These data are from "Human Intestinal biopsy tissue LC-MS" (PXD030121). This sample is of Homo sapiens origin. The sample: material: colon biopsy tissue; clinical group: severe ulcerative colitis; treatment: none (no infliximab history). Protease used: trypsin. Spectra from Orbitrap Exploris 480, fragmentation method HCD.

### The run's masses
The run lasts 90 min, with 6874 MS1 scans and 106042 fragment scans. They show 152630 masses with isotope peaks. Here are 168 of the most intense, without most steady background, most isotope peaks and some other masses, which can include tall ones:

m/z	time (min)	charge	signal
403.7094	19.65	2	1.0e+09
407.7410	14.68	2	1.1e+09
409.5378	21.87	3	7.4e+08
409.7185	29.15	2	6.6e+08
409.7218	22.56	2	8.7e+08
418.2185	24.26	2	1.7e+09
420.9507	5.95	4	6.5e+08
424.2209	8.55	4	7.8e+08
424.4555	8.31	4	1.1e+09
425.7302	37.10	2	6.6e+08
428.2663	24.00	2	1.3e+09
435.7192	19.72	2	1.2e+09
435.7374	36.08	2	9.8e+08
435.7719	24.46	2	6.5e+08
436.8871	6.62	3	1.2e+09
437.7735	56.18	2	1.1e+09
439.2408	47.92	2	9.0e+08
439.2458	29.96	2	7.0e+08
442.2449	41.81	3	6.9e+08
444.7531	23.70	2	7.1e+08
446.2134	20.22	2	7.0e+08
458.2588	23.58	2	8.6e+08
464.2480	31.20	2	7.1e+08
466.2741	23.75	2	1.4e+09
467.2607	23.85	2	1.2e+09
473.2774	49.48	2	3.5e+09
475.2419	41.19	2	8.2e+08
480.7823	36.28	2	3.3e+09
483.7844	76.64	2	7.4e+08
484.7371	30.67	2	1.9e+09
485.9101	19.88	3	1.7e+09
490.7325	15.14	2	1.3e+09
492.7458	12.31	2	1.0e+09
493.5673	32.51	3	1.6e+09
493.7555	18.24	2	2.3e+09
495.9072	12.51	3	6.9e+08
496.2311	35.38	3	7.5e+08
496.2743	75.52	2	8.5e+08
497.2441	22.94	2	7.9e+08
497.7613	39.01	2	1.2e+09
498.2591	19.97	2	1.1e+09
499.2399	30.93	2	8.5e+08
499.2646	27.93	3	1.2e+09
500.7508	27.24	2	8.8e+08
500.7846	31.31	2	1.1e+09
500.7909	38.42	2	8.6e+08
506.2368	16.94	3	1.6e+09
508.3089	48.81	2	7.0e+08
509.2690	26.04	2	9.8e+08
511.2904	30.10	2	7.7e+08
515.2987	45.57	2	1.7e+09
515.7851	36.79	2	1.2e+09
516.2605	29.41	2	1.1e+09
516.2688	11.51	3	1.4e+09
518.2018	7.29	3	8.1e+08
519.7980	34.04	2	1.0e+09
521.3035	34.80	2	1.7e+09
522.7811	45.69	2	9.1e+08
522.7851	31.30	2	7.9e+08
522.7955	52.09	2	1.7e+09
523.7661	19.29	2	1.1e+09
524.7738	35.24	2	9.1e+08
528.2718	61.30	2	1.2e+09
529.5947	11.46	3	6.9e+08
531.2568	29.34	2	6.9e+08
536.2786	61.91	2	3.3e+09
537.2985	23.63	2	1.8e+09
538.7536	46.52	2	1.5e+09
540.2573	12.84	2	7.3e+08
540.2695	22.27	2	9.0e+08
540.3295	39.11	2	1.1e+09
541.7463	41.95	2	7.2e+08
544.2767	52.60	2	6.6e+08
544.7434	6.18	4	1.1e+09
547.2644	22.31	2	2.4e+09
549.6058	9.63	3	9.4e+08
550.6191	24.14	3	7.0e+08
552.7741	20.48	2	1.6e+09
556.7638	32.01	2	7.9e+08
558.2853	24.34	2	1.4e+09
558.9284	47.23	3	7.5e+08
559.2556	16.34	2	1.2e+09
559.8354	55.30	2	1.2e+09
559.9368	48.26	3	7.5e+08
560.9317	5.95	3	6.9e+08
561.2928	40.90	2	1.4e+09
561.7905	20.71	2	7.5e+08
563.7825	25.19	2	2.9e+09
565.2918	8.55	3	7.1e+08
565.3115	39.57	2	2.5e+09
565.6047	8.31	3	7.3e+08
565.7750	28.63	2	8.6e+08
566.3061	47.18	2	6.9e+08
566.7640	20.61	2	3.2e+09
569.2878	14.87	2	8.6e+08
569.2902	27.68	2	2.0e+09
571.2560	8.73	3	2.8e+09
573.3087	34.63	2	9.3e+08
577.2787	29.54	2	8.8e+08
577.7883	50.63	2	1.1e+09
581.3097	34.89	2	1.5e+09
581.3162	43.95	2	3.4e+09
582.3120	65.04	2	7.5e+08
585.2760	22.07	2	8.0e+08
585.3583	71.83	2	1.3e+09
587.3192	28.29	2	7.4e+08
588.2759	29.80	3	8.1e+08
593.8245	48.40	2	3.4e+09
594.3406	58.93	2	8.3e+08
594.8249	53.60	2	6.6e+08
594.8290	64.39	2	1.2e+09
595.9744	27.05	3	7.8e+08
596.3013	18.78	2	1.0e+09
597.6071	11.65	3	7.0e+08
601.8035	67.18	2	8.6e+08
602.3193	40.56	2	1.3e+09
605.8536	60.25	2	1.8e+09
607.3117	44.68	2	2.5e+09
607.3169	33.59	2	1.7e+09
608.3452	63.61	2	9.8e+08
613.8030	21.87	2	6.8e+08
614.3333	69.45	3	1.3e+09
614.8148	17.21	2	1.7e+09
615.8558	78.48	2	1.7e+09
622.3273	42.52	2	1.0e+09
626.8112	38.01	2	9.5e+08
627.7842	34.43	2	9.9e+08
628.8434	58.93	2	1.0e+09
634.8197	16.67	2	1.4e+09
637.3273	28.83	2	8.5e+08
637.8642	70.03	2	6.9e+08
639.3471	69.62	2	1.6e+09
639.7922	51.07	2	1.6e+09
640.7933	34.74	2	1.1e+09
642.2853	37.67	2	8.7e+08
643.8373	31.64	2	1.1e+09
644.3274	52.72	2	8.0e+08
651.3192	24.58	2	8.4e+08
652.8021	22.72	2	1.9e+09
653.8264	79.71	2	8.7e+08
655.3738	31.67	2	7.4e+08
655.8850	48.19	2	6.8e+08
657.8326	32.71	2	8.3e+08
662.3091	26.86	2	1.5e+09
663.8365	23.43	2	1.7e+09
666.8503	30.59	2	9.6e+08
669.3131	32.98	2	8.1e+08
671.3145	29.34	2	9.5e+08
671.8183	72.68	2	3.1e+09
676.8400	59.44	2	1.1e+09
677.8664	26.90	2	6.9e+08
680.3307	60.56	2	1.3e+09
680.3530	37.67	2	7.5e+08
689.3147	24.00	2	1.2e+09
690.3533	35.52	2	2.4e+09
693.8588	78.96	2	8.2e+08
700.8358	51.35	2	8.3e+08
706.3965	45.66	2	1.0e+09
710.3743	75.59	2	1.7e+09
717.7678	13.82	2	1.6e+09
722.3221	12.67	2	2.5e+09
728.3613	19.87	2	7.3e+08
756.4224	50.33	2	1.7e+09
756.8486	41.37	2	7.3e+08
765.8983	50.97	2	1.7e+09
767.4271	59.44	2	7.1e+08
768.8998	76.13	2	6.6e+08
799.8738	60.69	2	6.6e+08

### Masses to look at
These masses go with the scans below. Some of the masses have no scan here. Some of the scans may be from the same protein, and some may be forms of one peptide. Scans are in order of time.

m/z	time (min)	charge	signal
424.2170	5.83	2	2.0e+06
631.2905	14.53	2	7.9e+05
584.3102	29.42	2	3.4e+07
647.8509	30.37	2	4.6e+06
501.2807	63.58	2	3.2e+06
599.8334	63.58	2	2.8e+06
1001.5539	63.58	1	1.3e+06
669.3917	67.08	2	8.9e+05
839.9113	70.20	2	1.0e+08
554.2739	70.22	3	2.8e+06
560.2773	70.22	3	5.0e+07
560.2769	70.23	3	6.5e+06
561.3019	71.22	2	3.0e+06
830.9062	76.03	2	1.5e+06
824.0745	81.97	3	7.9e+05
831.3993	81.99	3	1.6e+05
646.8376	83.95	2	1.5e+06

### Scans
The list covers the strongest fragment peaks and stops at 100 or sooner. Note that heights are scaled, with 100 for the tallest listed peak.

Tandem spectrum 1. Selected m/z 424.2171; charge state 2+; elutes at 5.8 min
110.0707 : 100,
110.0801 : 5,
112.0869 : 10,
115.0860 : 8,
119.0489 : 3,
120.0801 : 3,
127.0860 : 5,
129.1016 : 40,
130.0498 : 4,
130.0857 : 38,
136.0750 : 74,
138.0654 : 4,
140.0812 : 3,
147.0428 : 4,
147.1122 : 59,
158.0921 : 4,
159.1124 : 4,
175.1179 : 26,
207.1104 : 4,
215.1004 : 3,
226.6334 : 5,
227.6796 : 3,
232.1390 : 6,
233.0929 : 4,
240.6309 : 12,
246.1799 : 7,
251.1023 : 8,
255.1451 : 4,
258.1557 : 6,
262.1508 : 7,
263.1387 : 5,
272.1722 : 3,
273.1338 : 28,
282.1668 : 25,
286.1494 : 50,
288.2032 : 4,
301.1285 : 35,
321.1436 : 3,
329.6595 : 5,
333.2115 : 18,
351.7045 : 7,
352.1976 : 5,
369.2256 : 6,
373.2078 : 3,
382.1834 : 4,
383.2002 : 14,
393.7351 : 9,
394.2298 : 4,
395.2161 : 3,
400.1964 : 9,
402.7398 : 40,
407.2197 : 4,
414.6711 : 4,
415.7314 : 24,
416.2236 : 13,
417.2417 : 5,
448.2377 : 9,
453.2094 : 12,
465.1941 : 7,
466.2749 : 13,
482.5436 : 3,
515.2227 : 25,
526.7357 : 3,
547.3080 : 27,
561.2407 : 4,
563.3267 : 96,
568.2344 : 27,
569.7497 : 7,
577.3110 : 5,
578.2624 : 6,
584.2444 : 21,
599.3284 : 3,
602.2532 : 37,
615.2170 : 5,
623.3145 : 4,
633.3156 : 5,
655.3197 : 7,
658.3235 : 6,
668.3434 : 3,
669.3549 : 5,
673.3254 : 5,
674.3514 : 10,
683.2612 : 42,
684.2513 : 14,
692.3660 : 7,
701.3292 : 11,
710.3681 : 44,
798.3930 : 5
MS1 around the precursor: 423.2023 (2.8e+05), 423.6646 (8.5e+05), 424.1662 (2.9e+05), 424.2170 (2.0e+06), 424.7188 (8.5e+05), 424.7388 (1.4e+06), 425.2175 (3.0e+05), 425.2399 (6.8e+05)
Peptide matches:
* HYVDSVK, almost certain, 99%
Source protein: Probable non-functional immunoglobulin heavy variable 3-16 (IGHV3-16, A0A0C4DH30)
Annotation:
mz,ion
147.1122,y1 +K
246.1799,y2 +V
333.2115,y3 +S
448.2377,y4 +D
547.3080,y5 +V
710.3681,y6 +Y
301.1285,b2 +HY
400.1964,b3 +V
515.2227,b4 +D
602.2532,b5 +S
701.3292,b6 +V
129.1016,y1-H2O
130.0857,y1-NH3
382.1834,b3-H2O
584.2444,b5-H2O
273.1338,a2
673.3254,a6
215.1004,VD internal
263.1387,YV internal
465.1941,YVDS internal
110.0707,immonium H
136.0750,immonium Y

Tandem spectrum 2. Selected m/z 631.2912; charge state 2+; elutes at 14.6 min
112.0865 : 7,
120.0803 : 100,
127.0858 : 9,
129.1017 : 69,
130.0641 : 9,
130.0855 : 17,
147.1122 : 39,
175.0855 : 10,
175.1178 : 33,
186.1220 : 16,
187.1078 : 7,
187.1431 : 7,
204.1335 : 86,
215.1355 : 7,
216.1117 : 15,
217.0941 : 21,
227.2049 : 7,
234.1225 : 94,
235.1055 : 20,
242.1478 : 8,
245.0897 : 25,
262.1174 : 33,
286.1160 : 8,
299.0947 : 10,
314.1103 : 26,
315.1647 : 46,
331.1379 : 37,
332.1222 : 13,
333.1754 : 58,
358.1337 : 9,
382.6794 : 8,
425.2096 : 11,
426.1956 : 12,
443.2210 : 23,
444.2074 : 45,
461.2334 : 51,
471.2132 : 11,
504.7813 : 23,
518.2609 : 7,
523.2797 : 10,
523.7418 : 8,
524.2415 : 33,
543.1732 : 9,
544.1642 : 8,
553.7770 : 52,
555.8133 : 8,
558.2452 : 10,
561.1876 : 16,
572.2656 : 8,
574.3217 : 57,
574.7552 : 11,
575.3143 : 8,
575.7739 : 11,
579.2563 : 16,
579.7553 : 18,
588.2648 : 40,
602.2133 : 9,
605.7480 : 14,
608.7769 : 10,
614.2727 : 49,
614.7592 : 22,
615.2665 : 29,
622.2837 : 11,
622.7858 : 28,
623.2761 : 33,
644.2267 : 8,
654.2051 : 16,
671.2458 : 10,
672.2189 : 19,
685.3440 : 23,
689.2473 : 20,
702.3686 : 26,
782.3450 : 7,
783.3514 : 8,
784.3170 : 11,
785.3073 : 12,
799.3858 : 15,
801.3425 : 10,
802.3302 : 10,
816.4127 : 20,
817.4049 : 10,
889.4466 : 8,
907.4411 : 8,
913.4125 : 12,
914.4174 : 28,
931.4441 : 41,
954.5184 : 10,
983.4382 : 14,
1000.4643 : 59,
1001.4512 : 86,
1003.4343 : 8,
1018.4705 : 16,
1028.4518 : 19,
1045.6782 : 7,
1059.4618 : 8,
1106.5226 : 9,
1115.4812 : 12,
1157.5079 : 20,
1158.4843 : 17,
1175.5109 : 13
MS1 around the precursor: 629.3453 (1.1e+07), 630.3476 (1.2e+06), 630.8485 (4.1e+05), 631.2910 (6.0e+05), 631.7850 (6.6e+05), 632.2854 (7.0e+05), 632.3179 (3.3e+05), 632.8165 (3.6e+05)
Peptide matches:
* NFS[-18.0106]DNQLQEGK, highly likely, 90%
Source protein: Transgelin-2 (TAGLN2, P37802)
Annotation:
mz,ion
147.1122,y1 +K
204.1335,y2 +G
333.1754,y3 +E
461.2334,y4 +Q
574.3217,y5 +L
702.3686,y6 +Q
816.4127,y7 +N
931.4441,y8 +D
1000.4643,y9 +S[-18.0106]
262.1174,b2 +NF
331.1379,b3 +S[-18.0106]
801.3425,b7
129.1017,y1-H2O
130.0855,y1-NH3
186.1220,y2-H2O
187.1078,y2-NH3
315.1647,y3-H2O
443.2210,y4-H2O
444.2074,y4-NH3
685.3440,y6-NH3
799.3858,y7-NH3
914.4174,y8-NH3
983.4382,y9-NH3
245.0897,b2-NH3
314.1103,b3-NH3
671.2458,b6-NH3
784.3170,b7-NH3
234.1225,a2
622.2837,precursor-H2O++
217.0941,FS[-18.0106] internal
242.1478,QL internal
299.0947,S[-18.0106]DN internal
332.1222,FS[-18.0106]D internal
358.1337,DNQ internal
120.0803,immonium F

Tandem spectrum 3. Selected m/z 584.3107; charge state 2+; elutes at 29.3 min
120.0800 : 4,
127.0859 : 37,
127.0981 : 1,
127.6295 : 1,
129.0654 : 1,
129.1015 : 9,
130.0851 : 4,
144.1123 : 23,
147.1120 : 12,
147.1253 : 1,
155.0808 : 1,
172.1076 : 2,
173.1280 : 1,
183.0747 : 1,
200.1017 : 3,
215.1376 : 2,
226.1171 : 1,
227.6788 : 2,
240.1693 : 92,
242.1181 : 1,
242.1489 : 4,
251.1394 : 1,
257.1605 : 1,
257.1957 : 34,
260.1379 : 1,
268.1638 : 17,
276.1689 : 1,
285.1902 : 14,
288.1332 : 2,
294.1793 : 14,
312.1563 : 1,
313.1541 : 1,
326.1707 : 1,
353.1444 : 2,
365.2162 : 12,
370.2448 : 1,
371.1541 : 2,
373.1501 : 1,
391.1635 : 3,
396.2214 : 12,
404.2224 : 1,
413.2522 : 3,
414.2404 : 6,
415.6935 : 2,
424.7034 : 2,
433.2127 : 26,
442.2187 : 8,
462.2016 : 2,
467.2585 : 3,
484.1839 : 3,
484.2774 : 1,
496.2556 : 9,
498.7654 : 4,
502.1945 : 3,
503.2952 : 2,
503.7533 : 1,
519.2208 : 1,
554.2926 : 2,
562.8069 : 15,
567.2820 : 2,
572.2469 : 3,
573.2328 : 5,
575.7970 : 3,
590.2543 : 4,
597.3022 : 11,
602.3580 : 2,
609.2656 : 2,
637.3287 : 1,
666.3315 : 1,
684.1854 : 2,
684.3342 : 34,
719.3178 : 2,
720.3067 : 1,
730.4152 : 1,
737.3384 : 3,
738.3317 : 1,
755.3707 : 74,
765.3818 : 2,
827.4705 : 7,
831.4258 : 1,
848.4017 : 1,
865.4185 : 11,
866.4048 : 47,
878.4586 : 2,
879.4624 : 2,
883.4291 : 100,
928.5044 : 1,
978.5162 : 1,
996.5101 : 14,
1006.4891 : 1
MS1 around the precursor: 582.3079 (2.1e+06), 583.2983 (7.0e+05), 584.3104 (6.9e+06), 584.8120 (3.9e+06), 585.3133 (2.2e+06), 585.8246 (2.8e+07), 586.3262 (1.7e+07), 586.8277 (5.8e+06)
Peptide matches:
* K[+43.0058]IQASTMAFK, highly likely, 90%
Source protein: Transgelin-2 (TAGLN2, P37802)
Annotation:
mz,ion
147.1120,y1 +K
294.1793,y2 +F
365.2162,y3 +A
496.2556,y4 +M
597.3022,y5 +T
684.3342,y6 +S
755.3707,y7 +A
883.4291,y8 +Q
442.2187,y8++
996.5101,y9 +I
285.1902,b2 +K[+43.0058]I
413.2522,b3 +Q
129.1015,y1-H2O
130.0851,y1-NH3
276.1689,y2-H2O
865.4185,y8-H2O
866.4048,y8-NH3
433.2127,y8-H2O++
268.1638,b2-NH3
396.2214,b3-NH3
467.2585,b4-NH3
554.2926,b5-NH3
144.1123,a1
257.1957,a2
575.7970,precursor-NH3++
172.1076,QA-CO internal
200.1017,QA internal
242.1489,IQ internal
391.1635,ASTM internal
120.0800,immonium F

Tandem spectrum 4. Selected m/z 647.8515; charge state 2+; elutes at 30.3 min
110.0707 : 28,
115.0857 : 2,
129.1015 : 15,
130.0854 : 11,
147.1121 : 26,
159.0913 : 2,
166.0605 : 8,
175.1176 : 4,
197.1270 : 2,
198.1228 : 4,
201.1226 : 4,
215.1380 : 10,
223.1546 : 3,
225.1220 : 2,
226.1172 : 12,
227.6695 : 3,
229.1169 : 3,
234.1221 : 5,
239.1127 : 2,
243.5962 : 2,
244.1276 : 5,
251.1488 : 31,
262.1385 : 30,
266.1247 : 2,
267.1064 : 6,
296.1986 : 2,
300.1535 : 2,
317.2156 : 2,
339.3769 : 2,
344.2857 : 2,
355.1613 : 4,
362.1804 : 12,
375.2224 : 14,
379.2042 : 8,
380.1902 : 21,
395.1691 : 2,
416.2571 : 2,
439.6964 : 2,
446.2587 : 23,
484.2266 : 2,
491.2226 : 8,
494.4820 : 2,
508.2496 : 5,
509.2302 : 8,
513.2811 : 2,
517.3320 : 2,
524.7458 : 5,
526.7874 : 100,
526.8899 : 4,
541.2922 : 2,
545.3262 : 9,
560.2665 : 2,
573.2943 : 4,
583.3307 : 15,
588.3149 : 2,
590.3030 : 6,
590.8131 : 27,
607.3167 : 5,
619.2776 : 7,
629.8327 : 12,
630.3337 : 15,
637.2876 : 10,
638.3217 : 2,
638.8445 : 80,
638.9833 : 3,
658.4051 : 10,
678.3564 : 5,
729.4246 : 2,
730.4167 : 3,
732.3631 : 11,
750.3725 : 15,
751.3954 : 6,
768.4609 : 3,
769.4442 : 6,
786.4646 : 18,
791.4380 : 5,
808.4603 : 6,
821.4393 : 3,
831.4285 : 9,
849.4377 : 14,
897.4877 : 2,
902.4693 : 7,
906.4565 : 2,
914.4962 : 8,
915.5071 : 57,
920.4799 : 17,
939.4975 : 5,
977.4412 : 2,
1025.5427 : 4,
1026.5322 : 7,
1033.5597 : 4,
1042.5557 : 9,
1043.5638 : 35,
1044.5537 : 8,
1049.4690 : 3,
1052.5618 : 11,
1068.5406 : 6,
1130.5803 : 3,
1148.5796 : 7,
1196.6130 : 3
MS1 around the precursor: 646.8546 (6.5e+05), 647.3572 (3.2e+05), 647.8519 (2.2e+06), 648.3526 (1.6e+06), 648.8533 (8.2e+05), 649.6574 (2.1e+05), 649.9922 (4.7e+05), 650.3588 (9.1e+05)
Peptide matches:
* ELHEQLVALDK, almost certain, 99%
Source protein: Carnitine O-palmitoyltransferase 2, mitochondrial (CPT2, P23786)
Annotation:
mz,ion
147.1121,y1 +K
262.1385,y2 +D
375.2224,y3 +L
446.2587,y4 +A
545.3262,y5 +V
658.4051,y6 +L
786.4646,y7 +Q
915.5071,y8 +E
1052.5618,y9 +H
526.7874,y9++
583.3307,y10++ +L
380.1902,b3 +ELH
509.2302,b4 +E
637.2876,b5 +Q
750.3725,b6 +L
849.4377,b7 +V
920.4799,b8 +A
1033.5597,b9 +L
1148.5796,b10 +D
129.1015,y1-H2O
130.0854,y1-NH3
244.1276,y2-H2O
768.4609,y7-H2O
769.4442,y7-NH3
897.4877,y8-H2O
225.1220,b2-H2O
362.1804,b3-H2O
491.2226,b4-H2O
619.2776,b5-H2O
732.3631,b6-H2O
831.4285,b7-H2O
902.4693,b8-H2O
1130.5803,b10-H2O
215.1380,a2
638.8445,precursor-H2O++
201.1226,LD-CO internal
223.1546,LH-CO internal
229.1169,LD internal
239.1127,HE-CO internal
251.1488,LH internal
267.1064,HE internal
300.1535,ALD internal
508.2496,LHEQ internal
110.0707,immonium H

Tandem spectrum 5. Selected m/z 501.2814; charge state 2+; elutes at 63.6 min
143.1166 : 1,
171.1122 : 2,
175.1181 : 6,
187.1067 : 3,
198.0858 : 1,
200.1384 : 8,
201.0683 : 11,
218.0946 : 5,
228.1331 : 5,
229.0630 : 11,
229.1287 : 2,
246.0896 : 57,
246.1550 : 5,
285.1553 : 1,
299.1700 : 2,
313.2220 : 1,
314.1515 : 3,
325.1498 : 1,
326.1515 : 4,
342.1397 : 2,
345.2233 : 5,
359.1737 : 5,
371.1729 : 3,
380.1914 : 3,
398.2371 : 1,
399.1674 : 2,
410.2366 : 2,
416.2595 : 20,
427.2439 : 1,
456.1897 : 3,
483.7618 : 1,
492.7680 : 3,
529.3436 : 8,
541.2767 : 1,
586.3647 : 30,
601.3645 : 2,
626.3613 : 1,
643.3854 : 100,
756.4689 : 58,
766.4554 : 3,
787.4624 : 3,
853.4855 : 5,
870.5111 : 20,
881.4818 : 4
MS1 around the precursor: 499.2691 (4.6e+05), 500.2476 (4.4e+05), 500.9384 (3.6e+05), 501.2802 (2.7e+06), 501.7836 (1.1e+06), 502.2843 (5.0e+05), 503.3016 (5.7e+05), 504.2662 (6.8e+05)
Peptide matches:
* MNLGGLAVAR, almost certain, 99%
Source protein: Transgelin-2 (TAGLN2, P37802)
Annotation:
mz,ion
175.1181,y1 +R
246.1550,y2 +A
345.2233,y3 +V
416.2595,y4 +A
529.3436,y5 +L
586.3647,y6 +G
643.3854,y7 +G
756.4689,y8 +L
870.5111,y9 +N
246.0896,b2 +MN
359.1737,b3 +L
229.1287,y2-NH3
626.3613,y7-NH3
853.4855,y9-NH3
427.2439,y9-NH3++
229.0630,b2-NH3
399.1674,b4-NH3
456.1897,b5-NH3
218.0946,a2
492.7680,precursor-NH3++
143.1166,LG-CO internal
171.1122,LG internal
200.1384,NL-CO internal
228.1331,NL internal
285.1553,NLG internal
299.1700,GGLA internal

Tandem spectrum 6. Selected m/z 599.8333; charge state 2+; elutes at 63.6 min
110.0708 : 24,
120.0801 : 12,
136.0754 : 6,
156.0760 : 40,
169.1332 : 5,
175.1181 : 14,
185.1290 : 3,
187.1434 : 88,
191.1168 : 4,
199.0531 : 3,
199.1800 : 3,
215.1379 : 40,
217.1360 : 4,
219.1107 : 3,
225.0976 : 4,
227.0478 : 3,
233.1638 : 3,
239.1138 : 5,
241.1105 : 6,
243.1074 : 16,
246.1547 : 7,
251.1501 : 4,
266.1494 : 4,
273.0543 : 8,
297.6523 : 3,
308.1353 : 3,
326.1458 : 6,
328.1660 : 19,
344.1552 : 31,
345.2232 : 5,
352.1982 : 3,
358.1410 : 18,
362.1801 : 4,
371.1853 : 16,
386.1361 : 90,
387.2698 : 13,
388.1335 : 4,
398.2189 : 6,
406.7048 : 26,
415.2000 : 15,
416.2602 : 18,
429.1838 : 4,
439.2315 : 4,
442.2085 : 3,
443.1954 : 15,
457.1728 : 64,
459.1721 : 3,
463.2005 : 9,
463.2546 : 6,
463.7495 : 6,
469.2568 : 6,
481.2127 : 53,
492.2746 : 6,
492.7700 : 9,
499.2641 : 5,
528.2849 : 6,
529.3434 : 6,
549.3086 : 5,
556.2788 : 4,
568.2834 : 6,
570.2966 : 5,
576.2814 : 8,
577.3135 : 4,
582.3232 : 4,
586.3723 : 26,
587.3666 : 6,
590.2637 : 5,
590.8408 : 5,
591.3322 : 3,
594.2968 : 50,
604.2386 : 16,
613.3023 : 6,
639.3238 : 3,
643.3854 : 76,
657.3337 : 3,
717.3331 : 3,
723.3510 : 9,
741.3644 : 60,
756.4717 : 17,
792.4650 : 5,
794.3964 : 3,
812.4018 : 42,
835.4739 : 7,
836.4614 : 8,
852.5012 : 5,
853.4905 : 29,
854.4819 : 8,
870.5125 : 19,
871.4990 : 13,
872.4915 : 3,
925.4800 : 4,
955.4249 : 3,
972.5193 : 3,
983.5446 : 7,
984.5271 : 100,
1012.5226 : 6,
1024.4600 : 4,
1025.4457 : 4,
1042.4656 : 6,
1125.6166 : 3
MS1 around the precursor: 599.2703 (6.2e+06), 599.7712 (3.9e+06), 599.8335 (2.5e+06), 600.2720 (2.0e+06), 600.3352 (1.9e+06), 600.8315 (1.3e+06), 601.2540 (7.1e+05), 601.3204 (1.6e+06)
Against scan 5, the neutral mass is about 197.10 Da heavier. The two peak together, so the shorter may have broken off the longer in the ion source. The peaks in common include that scan's y1, y2, y3, y4, y5, y6, y7 and y8. Moved by the same mass: scan 5's b2 to 443.1954 (b4 here), b3 to 556.2788 (b5 here).
Peptide matches:
* TLMN[-17.0265]LGGLAVAR, more likely than not, 75%
Source protein: Transgelin-2 (TAGLN2, P37802), if the peptide is right
Annotation:
mz,ion
175.1181,y1 +R
246.1547,y2 +A
345.2232,y3 +V
416.2602,y4 +A
529.3434,y5 +L
586.3723,y6 +G
643.3854,y7 +G
756.4717,y8 +L
853.4905,y9 +N[-17.0265]
984.5271,y10 +M
492.7700,y10++
549.3086,y11++ +L
215.1379,b2 +TL
443.1954,b4 +MN[-17.0265]
556.2788,b5 +L
613.3023,b6 +G
836.4614,y9-NH3
328.1660,b3-H2O
187.1434,a2
415.2000,a4
528.2849,a5

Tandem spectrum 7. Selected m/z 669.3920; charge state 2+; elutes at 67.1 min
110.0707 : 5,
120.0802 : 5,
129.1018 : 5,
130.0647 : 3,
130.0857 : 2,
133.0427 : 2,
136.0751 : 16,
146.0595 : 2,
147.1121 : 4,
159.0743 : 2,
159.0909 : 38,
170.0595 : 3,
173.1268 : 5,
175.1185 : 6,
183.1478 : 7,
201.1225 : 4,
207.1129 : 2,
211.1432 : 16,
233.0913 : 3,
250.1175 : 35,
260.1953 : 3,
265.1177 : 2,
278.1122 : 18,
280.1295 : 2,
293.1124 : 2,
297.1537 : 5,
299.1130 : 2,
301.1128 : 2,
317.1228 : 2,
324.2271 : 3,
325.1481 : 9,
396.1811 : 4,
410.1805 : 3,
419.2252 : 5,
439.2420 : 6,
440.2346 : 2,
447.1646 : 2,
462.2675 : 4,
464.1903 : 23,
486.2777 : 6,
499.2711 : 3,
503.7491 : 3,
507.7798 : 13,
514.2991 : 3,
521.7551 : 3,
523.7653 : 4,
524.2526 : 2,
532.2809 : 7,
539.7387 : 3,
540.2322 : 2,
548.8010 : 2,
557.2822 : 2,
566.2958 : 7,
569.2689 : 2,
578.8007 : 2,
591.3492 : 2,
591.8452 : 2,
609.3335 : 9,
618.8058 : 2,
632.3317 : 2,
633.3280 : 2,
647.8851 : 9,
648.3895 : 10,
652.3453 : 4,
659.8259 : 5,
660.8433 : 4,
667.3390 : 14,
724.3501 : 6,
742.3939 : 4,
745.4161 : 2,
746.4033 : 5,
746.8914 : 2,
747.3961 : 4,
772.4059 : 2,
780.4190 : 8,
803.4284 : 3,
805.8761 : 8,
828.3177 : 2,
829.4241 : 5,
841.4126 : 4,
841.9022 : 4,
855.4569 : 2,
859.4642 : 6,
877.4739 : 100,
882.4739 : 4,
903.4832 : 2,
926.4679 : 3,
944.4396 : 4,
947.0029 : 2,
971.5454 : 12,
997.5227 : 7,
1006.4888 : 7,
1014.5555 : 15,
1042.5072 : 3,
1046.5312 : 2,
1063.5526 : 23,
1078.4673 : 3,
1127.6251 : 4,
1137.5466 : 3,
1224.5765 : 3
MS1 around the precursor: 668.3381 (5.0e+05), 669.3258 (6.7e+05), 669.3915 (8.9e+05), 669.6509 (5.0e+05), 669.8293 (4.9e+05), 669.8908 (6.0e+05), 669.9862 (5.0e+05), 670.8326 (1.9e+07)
Peptide matches:
* LPIPK[+43.0058]LEDTIR, about even, 40%
Source protein: Carnitine O-palmitoyltransferase 2, mitochondrial (CPT2, P23786), if the peptide is right
Annotation:
mz,ion
175.1185,y1 +R
746.4033,y6
1014.5555,y8 +PK[+43.0058]
507.7798,y8++
211.1432,b2 +LP
324.2271,b3 +I
997.5227,y8-NH3
499.2711,y8-NH3++
183.1478,a2

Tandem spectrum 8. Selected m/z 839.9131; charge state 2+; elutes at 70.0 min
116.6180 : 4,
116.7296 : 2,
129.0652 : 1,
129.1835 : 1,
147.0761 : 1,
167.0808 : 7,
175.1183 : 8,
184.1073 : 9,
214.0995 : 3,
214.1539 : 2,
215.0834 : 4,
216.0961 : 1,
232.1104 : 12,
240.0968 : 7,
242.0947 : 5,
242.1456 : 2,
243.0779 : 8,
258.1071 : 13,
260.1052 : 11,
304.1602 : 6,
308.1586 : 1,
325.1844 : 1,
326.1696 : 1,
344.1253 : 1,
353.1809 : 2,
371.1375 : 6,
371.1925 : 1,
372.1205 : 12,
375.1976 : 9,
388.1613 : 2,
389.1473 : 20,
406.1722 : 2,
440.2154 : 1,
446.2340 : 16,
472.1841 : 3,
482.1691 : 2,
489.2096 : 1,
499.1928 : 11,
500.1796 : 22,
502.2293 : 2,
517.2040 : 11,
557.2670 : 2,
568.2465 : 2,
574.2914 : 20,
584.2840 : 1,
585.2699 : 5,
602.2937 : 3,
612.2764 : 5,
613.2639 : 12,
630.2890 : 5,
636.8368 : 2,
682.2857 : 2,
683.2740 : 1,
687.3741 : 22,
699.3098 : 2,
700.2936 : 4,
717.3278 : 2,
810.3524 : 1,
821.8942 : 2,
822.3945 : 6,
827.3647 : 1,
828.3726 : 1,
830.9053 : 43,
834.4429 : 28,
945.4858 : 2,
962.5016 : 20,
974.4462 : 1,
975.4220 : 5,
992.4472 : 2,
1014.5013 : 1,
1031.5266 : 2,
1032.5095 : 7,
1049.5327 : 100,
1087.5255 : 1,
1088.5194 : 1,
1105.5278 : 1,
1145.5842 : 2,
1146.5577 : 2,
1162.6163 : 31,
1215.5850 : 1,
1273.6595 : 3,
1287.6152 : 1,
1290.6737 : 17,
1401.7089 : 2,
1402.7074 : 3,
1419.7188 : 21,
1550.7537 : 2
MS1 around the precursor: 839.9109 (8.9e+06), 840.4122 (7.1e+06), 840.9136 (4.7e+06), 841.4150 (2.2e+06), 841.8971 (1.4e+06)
Peptide matches:
* QMEQISQFLQAAER, almost certain, 99%
Source protein: Transgelin-2 (TAGLN2, P37802)
Annotation:
mz,ion
175.1183,y1 +R
304.1602,y2 +E
375.1976,y3 +A
446.2340,y4 +A
574.2914,y5 +Q
687.3741,y6 +L
834.4429,y7 +F
962.5016,y8 +Q
1049.5327,y9 +S
1162.6163,y10 +I
1290.6737,y11 +Q
1419.7188,y12 +E
1550.7537,y13 +M
260.1052,b2 +QM
389.1473,b3 +E
517.2040,b4 +Q
630.2890,b5 +I
992.4472,b8 +SQF
1105.5278,b9 +L
557.2670,y5-NH3
1031.5266,y9-H2O
1032.5095,y9-NH3
1145.5842,y10-NH3
636.8368,y11-H2O++
1401.7089,y12-H2O
242.0947,b2-H2O
243.0779,b2-NH3
371.1375,b3-H2O
372.1205,b3-NH3
499.1928,b4-H2O
500.1796,b4-NH3
612.2764,b5-H2O
613.2639,b5-NH3
699.3098,b6-H2O
700.2936,b6-NH3
827.3647,b7-H2O
975.4220,b8-NH3
1087.5255,b9-H2O
1215.5850,b10-H2O
232.1104,a2
489.2096,a4
602.2937,a5
830.9053,precursor-H2O++
216.0961,SQ internal
240.0968,EQ-H2O internal
258.1071,EQ internal
353.1809,EQI-H2O internal
371.1925,EQI internal
502.2293,MEQI internal
1088.5194,b9-H2O iso1

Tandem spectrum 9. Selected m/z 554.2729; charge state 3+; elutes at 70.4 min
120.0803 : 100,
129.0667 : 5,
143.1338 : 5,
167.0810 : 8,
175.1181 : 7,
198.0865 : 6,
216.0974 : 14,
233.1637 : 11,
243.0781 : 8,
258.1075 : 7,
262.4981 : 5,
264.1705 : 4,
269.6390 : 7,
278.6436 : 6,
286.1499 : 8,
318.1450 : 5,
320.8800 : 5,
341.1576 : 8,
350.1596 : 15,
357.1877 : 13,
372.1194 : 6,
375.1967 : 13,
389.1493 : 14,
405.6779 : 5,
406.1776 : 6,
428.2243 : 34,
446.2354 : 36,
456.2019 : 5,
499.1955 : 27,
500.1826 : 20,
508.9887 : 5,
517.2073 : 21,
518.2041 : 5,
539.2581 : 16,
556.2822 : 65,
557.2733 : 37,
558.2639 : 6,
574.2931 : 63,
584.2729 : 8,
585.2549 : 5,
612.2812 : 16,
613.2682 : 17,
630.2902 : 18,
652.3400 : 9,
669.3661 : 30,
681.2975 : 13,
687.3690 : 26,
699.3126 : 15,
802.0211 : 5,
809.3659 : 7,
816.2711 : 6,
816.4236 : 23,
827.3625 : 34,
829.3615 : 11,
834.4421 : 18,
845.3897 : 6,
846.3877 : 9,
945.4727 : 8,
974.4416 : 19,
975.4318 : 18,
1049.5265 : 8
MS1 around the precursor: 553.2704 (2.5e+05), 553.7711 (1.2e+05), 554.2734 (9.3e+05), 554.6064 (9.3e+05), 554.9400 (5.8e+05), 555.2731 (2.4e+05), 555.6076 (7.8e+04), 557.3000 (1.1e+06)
Relative to scan 8, this peptide measures about 18.01 Da lighter. Recurring here: that scan's b3, b4, b5 and y1. Moved by the same mass: scan 8's y2 to 286.1499, y3 to 357.1877, y4 to 428.2243, y5 to 556.2822, y6 to 669.3661.
Peptide matches:
* QMEQISQFLQAAE[-18.0106]R, about even, 50%
* QMEQIS[-18.0106]QFLQAAER, less likely, 35%
Source protein: Transgelin-2 (TAGLN2, P37802)
Annotation (first sequence):
mz,ion
175.1181,y1 +R
286.1499,y2 +E[-18.0106]
357.1877,y3 +A
428.2243,y4 +A
556.2822,y5 +Q
278.6436,y5++
669.3661,y6 +L
389.1493,b3 +QME
517.2073,b4 +Q
630.2902,b5 +I
845.3897,b7 +SQ
539.2581,y5-NH3
269.6390,y5-H2O++
652.3400,y6-NH3
243.0781,b2-NH3
372.1194,b3-NH3
499.1955,b4-H2O
500.1826,b4-NH3
612.2812,b5-H2O
613.2682,b5-NH3
699.3126,b6-H2O
827.3625,b7-H2O
974.4416,b8-H2O
975.4318,b8-NH3
198.0865,SQ-H2O internal
216.0974,SQ internal
258.1075,EQ internal
120.0803,immonium F

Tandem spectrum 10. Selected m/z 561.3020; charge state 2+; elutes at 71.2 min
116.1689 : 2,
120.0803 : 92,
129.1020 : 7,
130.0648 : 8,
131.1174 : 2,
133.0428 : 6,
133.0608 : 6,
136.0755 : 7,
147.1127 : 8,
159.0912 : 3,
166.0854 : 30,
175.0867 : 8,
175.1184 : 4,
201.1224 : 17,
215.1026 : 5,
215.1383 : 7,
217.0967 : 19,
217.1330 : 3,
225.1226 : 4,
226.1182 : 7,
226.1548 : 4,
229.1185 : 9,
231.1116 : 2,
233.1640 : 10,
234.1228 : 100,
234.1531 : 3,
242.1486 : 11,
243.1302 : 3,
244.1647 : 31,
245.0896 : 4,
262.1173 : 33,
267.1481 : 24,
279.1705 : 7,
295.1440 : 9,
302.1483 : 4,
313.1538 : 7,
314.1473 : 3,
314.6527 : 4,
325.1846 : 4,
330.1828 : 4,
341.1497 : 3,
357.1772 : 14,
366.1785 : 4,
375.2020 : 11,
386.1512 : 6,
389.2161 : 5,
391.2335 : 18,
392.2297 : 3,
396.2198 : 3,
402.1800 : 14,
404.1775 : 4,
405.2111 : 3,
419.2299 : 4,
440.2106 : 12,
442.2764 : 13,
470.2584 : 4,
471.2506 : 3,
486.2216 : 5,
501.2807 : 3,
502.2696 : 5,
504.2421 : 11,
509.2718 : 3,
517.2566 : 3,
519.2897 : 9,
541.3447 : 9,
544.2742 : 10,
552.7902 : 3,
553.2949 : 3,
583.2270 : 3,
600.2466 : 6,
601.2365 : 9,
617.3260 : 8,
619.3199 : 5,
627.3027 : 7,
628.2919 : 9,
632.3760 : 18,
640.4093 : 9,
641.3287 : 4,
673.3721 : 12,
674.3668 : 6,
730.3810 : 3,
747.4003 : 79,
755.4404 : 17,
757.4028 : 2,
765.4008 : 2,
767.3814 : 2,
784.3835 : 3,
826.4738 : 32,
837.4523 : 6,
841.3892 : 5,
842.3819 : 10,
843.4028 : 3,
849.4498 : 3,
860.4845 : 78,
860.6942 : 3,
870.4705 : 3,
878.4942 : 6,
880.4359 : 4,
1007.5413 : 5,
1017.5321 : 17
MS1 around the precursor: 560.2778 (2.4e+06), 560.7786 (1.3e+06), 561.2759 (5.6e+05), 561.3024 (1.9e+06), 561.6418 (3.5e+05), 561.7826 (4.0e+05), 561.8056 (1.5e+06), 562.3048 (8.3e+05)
Peptide matches:
* NFIDIQFPK, almost certain, 99%
Source protein: GRB2-related adapter protein 2 (GRAP2, O75791)
Annotation:
mz,ion
147.1127,y1 +K
244.1647,y2 +P
391.2335,y3 +F
519.2897,y4 +Q
632.3760,y5 +I
747.4003,y6 +D
860.4845,y7 +I
1007.5413,y8 +F
262.1173,b2 +NF
375.2020,b3 +I
129.1020,y1-H2O
226.1548,y2-H2O
501.2807,y4-H2O
502.2696,y4-NH3
730.3810,y6-NH3
245.0896,b2-NH3
234.1228,a2
552.7902,precursor-NH3++
201.1224,ID-CO internal
229.1185,ID internal
242.1486,IQ internal
357.1772,DIQ internal
389.2161,IQF internal
470.2584,IDIQ internal
504.2421,DIQF internal
120.0803,immonium F
553.2949,precursor-NH3++ iso1

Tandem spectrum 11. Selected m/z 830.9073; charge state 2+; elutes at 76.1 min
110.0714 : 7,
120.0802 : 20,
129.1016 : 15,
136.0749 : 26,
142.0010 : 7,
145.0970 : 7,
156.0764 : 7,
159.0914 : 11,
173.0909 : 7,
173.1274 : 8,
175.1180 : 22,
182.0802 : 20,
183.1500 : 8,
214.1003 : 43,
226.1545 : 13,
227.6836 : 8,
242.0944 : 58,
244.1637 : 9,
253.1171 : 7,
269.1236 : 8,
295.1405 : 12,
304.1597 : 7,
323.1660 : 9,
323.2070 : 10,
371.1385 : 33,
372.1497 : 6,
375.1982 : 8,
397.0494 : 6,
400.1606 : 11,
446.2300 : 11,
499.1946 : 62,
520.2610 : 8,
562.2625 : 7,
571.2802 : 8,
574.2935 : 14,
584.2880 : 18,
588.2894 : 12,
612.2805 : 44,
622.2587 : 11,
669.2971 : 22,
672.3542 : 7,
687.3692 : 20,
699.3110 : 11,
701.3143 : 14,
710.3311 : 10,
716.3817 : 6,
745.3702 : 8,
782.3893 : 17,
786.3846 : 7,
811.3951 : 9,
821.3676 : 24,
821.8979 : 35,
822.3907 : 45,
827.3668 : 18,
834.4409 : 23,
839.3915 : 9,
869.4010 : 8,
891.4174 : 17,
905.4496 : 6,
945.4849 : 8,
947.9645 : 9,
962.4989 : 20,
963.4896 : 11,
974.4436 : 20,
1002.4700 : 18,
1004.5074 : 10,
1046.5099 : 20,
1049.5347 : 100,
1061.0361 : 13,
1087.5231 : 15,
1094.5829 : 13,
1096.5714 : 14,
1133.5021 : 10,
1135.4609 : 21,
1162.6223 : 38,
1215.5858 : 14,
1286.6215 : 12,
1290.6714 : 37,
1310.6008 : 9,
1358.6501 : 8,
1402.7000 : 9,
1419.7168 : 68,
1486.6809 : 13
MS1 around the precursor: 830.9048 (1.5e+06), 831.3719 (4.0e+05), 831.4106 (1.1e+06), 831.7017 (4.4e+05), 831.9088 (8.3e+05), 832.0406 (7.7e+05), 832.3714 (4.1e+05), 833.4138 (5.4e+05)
Peptide matches:
* QME[-18.0106]QISQFLQAAER, about even, 45%
Source protein: Transgelin-2 (TAGLN2, P37802), if the peptide is right
Annotation:
mz,ion
175.1180,y1 +R
304.1597,y2 +E
375.1982,y3 +A
446.2300,y4 +A
574.2935,y5 +Q
687.3692,y6 +L
834.4409,y7 +F
962.4989,y8 +Q
1049.5347,y9 +S
1162.6223,y10 +I
1290.6714,y11 +Q
371.1385,b3 +QME[-18.0106]
499.1946,b4 +Q
612.2805,b5 +I
699.3110,b6 +S
827.3668,b7 +Q
974.4436,b8 +F
1087.5231,b9 +L
1215.5858,b10 +Q
1286.6215,b11 +A
1486.6809,b13 +AE
945.4849,y8-NH3
242.0944,b2-H2O
584.2880,a5
821.8979,precursor-H2O++
822.3907,precursor-NH3++
120.0802,immonium F

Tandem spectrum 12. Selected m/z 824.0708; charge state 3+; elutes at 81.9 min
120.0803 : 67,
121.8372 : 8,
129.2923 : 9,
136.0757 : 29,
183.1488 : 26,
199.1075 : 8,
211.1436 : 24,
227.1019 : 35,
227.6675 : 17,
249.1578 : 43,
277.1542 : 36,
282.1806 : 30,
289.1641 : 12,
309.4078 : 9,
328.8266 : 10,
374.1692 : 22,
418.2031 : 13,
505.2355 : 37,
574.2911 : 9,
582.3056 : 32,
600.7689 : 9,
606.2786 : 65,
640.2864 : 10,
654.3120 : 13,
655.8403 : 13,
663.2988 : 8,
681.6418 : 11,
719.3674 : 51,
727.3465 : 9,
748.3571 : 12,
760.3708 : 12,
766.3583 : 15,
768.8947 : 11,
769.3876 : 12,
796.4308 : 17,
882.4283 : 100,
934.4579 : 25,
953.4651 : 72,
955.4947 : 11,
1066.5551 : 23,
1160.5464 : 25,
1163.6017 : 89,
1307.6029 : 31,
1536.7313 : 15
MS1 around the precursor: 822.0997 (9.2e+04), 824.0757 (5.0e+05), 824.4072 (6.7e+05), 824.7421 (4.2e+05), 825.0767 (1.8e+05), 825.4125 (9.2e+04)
Peptide matches:
* YILSDSSPAPEFPLAYLTSENR, almost certain, 99%
Source protein: Carnitine O-palmitoyltransferase 2, mitochondrial (CPT2, P23786)
Annotation:
mz,ion
289.1641,y2 +NR
418.2031,y3 +E
505.2355,y4 +S
606.2786,y5 +T
719.3674,y6 +L
882.4283,y7 +Y
953.4651,y8 +A
1066.5551,y9 +L
1163.6017,y10 +P
582.3056,y10++
655.8403,y11++ +F
768.8947,y13++ +PE
277.1542,b2 +YI
766.3583,b7
934.4579,b9 +PA
1160.5464,b11 +PE
1307.6029,b12 +F
760.3708,y13-NH3++
574.2911,b5-H2O
748.3571,b7-H2O
249.1578,a2
183.1488,PL-CO internal
199.1075,PE-CO internal
211.1436,PL internal
227.1019,PE internal
282.1806,PLA internal
374.1692,PEF internal
120.0803,immonium F
136.0757,immonium Y

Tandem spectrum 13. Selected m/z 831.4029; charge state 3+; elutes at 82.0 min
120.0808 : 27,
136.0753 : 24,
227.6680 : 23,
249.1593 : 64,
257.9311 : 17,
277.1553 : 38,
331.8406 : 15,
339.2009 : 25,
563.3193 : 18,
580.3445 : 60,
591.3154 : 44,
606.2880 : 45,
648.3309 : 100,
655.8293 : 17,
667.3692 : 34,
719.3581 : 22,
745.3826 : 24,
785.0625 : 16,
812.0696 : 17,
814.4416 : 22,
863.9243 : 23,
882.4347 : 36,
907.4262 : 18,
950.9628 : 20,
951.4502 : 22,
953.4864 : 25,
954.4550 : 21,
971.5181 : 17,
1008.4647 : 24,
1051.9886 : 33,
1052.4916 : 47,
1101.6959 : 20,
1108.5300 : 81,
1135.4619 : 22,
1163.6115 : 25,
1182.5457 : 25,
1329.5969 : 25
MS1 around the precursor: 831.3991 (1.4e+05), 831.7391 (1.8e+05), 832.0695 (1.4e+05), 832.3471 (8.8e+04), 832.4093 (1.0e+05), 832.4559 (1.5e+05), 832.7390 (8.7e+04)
Against scan 12, the neutral mass is about 22.00 Da heavier. The peaks in common include scan 12's b2, y5, y6, y7, y8, y10 and y11++. Moved by the same mass: that scan's b11 to 1182.5457, b12 to 1329.5969.
Peptide matches:
* YILSDSSPAPEFPLAYLTSENR plus a sodium ion in place of a proton (+21.982 Da), site not determined, highly likely, 90%
Source protein: Carnitine O-palmitoyltransferase 2, mitochondrial (CPT2, P23786)
Annotation:
mz,ion
606.2880,y5
719.3581,y6 +L
882.4347,y7 +Y
953.4864,y8 +A
1163.6115,y10 +PL
655.8293,y11++ +F
863.9243,y15++
907.4262,y16++ +S
950.9628,y17++ +S
1008.4647,y18++ +D
1051.9886,y19++ +S
1108.5300,y20++ +L
277.1553,b2 +YI
1182.5457,b11
1329.5969,b12 +F
249.1593,a2
120.0808,immonium F
136.0753,immonium Y
1052.4916,y19++ iso1

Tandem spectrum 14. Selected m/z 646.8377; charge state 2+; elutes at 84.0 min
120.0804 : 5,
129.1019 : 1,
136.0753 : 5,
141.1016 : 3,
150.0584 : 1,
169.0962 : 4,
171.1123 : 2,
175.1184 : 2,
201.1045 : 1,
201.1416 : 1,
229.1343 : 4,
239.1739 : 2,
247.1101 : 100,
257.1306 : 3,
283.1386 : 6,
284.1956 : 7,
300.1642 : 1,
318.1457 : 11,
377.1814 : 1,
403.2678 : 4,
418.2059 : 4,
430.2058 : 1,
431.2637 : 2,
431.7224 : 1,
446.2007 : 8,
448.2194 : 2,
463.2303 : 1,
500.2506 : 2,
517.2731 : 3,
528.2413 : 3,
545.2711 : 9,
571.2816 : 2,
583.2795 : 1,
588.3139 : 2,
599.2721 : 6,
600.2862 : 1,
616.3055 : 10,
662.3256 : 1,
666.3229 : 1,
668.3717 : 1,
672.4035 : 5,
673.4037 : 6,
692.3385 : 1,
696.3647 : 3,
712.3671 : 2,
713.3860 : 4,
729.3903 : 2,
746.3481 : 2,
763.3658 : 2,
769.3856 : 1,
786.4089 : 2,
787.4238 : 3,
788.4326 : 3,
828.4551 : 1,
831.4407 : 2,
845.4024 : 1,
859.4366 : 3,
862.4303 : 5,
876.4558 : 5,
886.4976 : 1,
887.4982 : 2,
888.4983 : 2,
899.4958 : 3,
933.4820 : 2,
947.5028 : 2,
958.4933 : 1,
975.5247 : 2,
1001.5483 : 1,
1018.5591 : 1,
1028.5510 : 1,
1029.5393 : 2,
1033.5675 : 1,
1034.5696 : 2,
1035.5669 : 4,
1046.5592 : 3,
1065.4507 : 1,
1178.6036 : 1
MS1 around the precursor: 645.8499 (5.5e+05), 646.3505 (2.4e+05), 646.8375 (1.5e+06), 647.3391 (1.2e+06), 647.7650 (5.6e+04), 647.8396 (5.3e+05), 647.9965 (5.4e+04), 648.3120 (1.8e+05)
Peptide matches:
* LGLFPANYVAPM, almost certain, 99%
Source protein: GRB2-related adapter protein 2 (GRAP2, O75791)
Annotation:
mz,ion
150.0584,y1 +M
247.1101,y2 +P
318.1457,y3 +A
171.1123,b2 +LG
284.1956,b3 +L
431.2637,b4 +F
713.3860,b7 +PAN
876.4558,b8 +Y
975.5247,b9 +V
1046.5592,b10 +A
696.3647,b7-NH3
859.4366,b8-NH3
958.4933,b9-NH3
1028.5510,b10-H2O
1029.5393,b10-NH3
403.2678,a4
141.1016,PA-CO internal
169.0962,PA internal
283.1386,PAN internal
377.1814,NYV internal
430.2058,FPAN internal
446.2007,PANY internal
448.2194,ANYV internal
545.2711,PANYV internal
616.3055,PANYVA internal
120.0804,immonium F
136.0753,immonium Y

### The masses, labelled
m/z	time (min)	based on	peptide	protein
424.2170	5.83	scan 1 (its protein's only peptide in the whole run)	HYVDSVK	IGHV3-16 (rests on one peptide)
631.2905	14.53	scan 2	NFS[-18.0106]DNQLQEGK	TAGLN2
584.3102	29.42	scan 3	K[+43.0058]IQASTMAFK	TAGLN2
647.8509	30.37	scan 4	ELHEQLVALDK	CPT2
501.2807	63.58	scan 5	MNLGGLAVAR	TAGLN2
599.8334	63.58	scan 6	TLMN[-17.0265]LGGLAVAR (uncertain)	TAGLN2, if the peptide is right
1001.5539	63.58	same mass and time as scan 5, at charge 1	MNLGGLAVAR	TAGLN2
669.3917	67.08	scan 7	LPIPK[+43.0058]LEDTIR (only a guess)	CPT2, if the peptide is right
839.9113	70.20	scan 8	QMEQISQFLQAAER	TAGLN2
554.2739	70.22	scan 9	QMEQISQFLQAAE[-18.0106]R (site uncertain)	TAGLN2
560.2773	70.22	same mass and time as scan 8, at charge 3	QMEQISQFLQAAER	TAGLN2
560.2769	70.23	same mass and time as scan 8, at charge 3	QMEQISQFLQAAER	TAGLN2
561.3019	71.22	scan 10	NFIDIQFPK	GRAP2
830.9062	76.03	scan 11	QME[-18.0106]QISQFLQAAER (only a guess)	TAGLN2, if the peptide is right
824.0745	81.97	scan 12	YILSDSSPAPEFPLAYLTSENR	CPT2
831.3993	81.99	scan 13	YILSDSSPAPEFPLAYLTSENR plus a sodium ion in place of a proton (+21.982 Da), site not determined	CPT2
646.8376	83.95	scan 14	LGLFPANYVAPM	GRAP2

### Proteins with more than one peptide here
- Scans 2, 3, 5, 8 and 9: 4 peptides of Transgelin-2 (TAGLN2, P37802). These scans cover residues 79-102, 130-139 and 161-171 of its 199 residues. Scans 6 and 11 may belong here too.
- Scans 4, 12 and 13: 2 peptides of Carnitine O-palmitoyltransferase 2, mitochondrial (CPT2, P23786). These scans cover residues 94-104 and 275-296 of its 658 residues. Scan 7 may belong here too.
- Scans 10 and 14: 2 peptides of GRB2-related adapter protein 2 (GRAP2, O75791). These scans cover residues 49-57 and 317-328 of its 330 residues.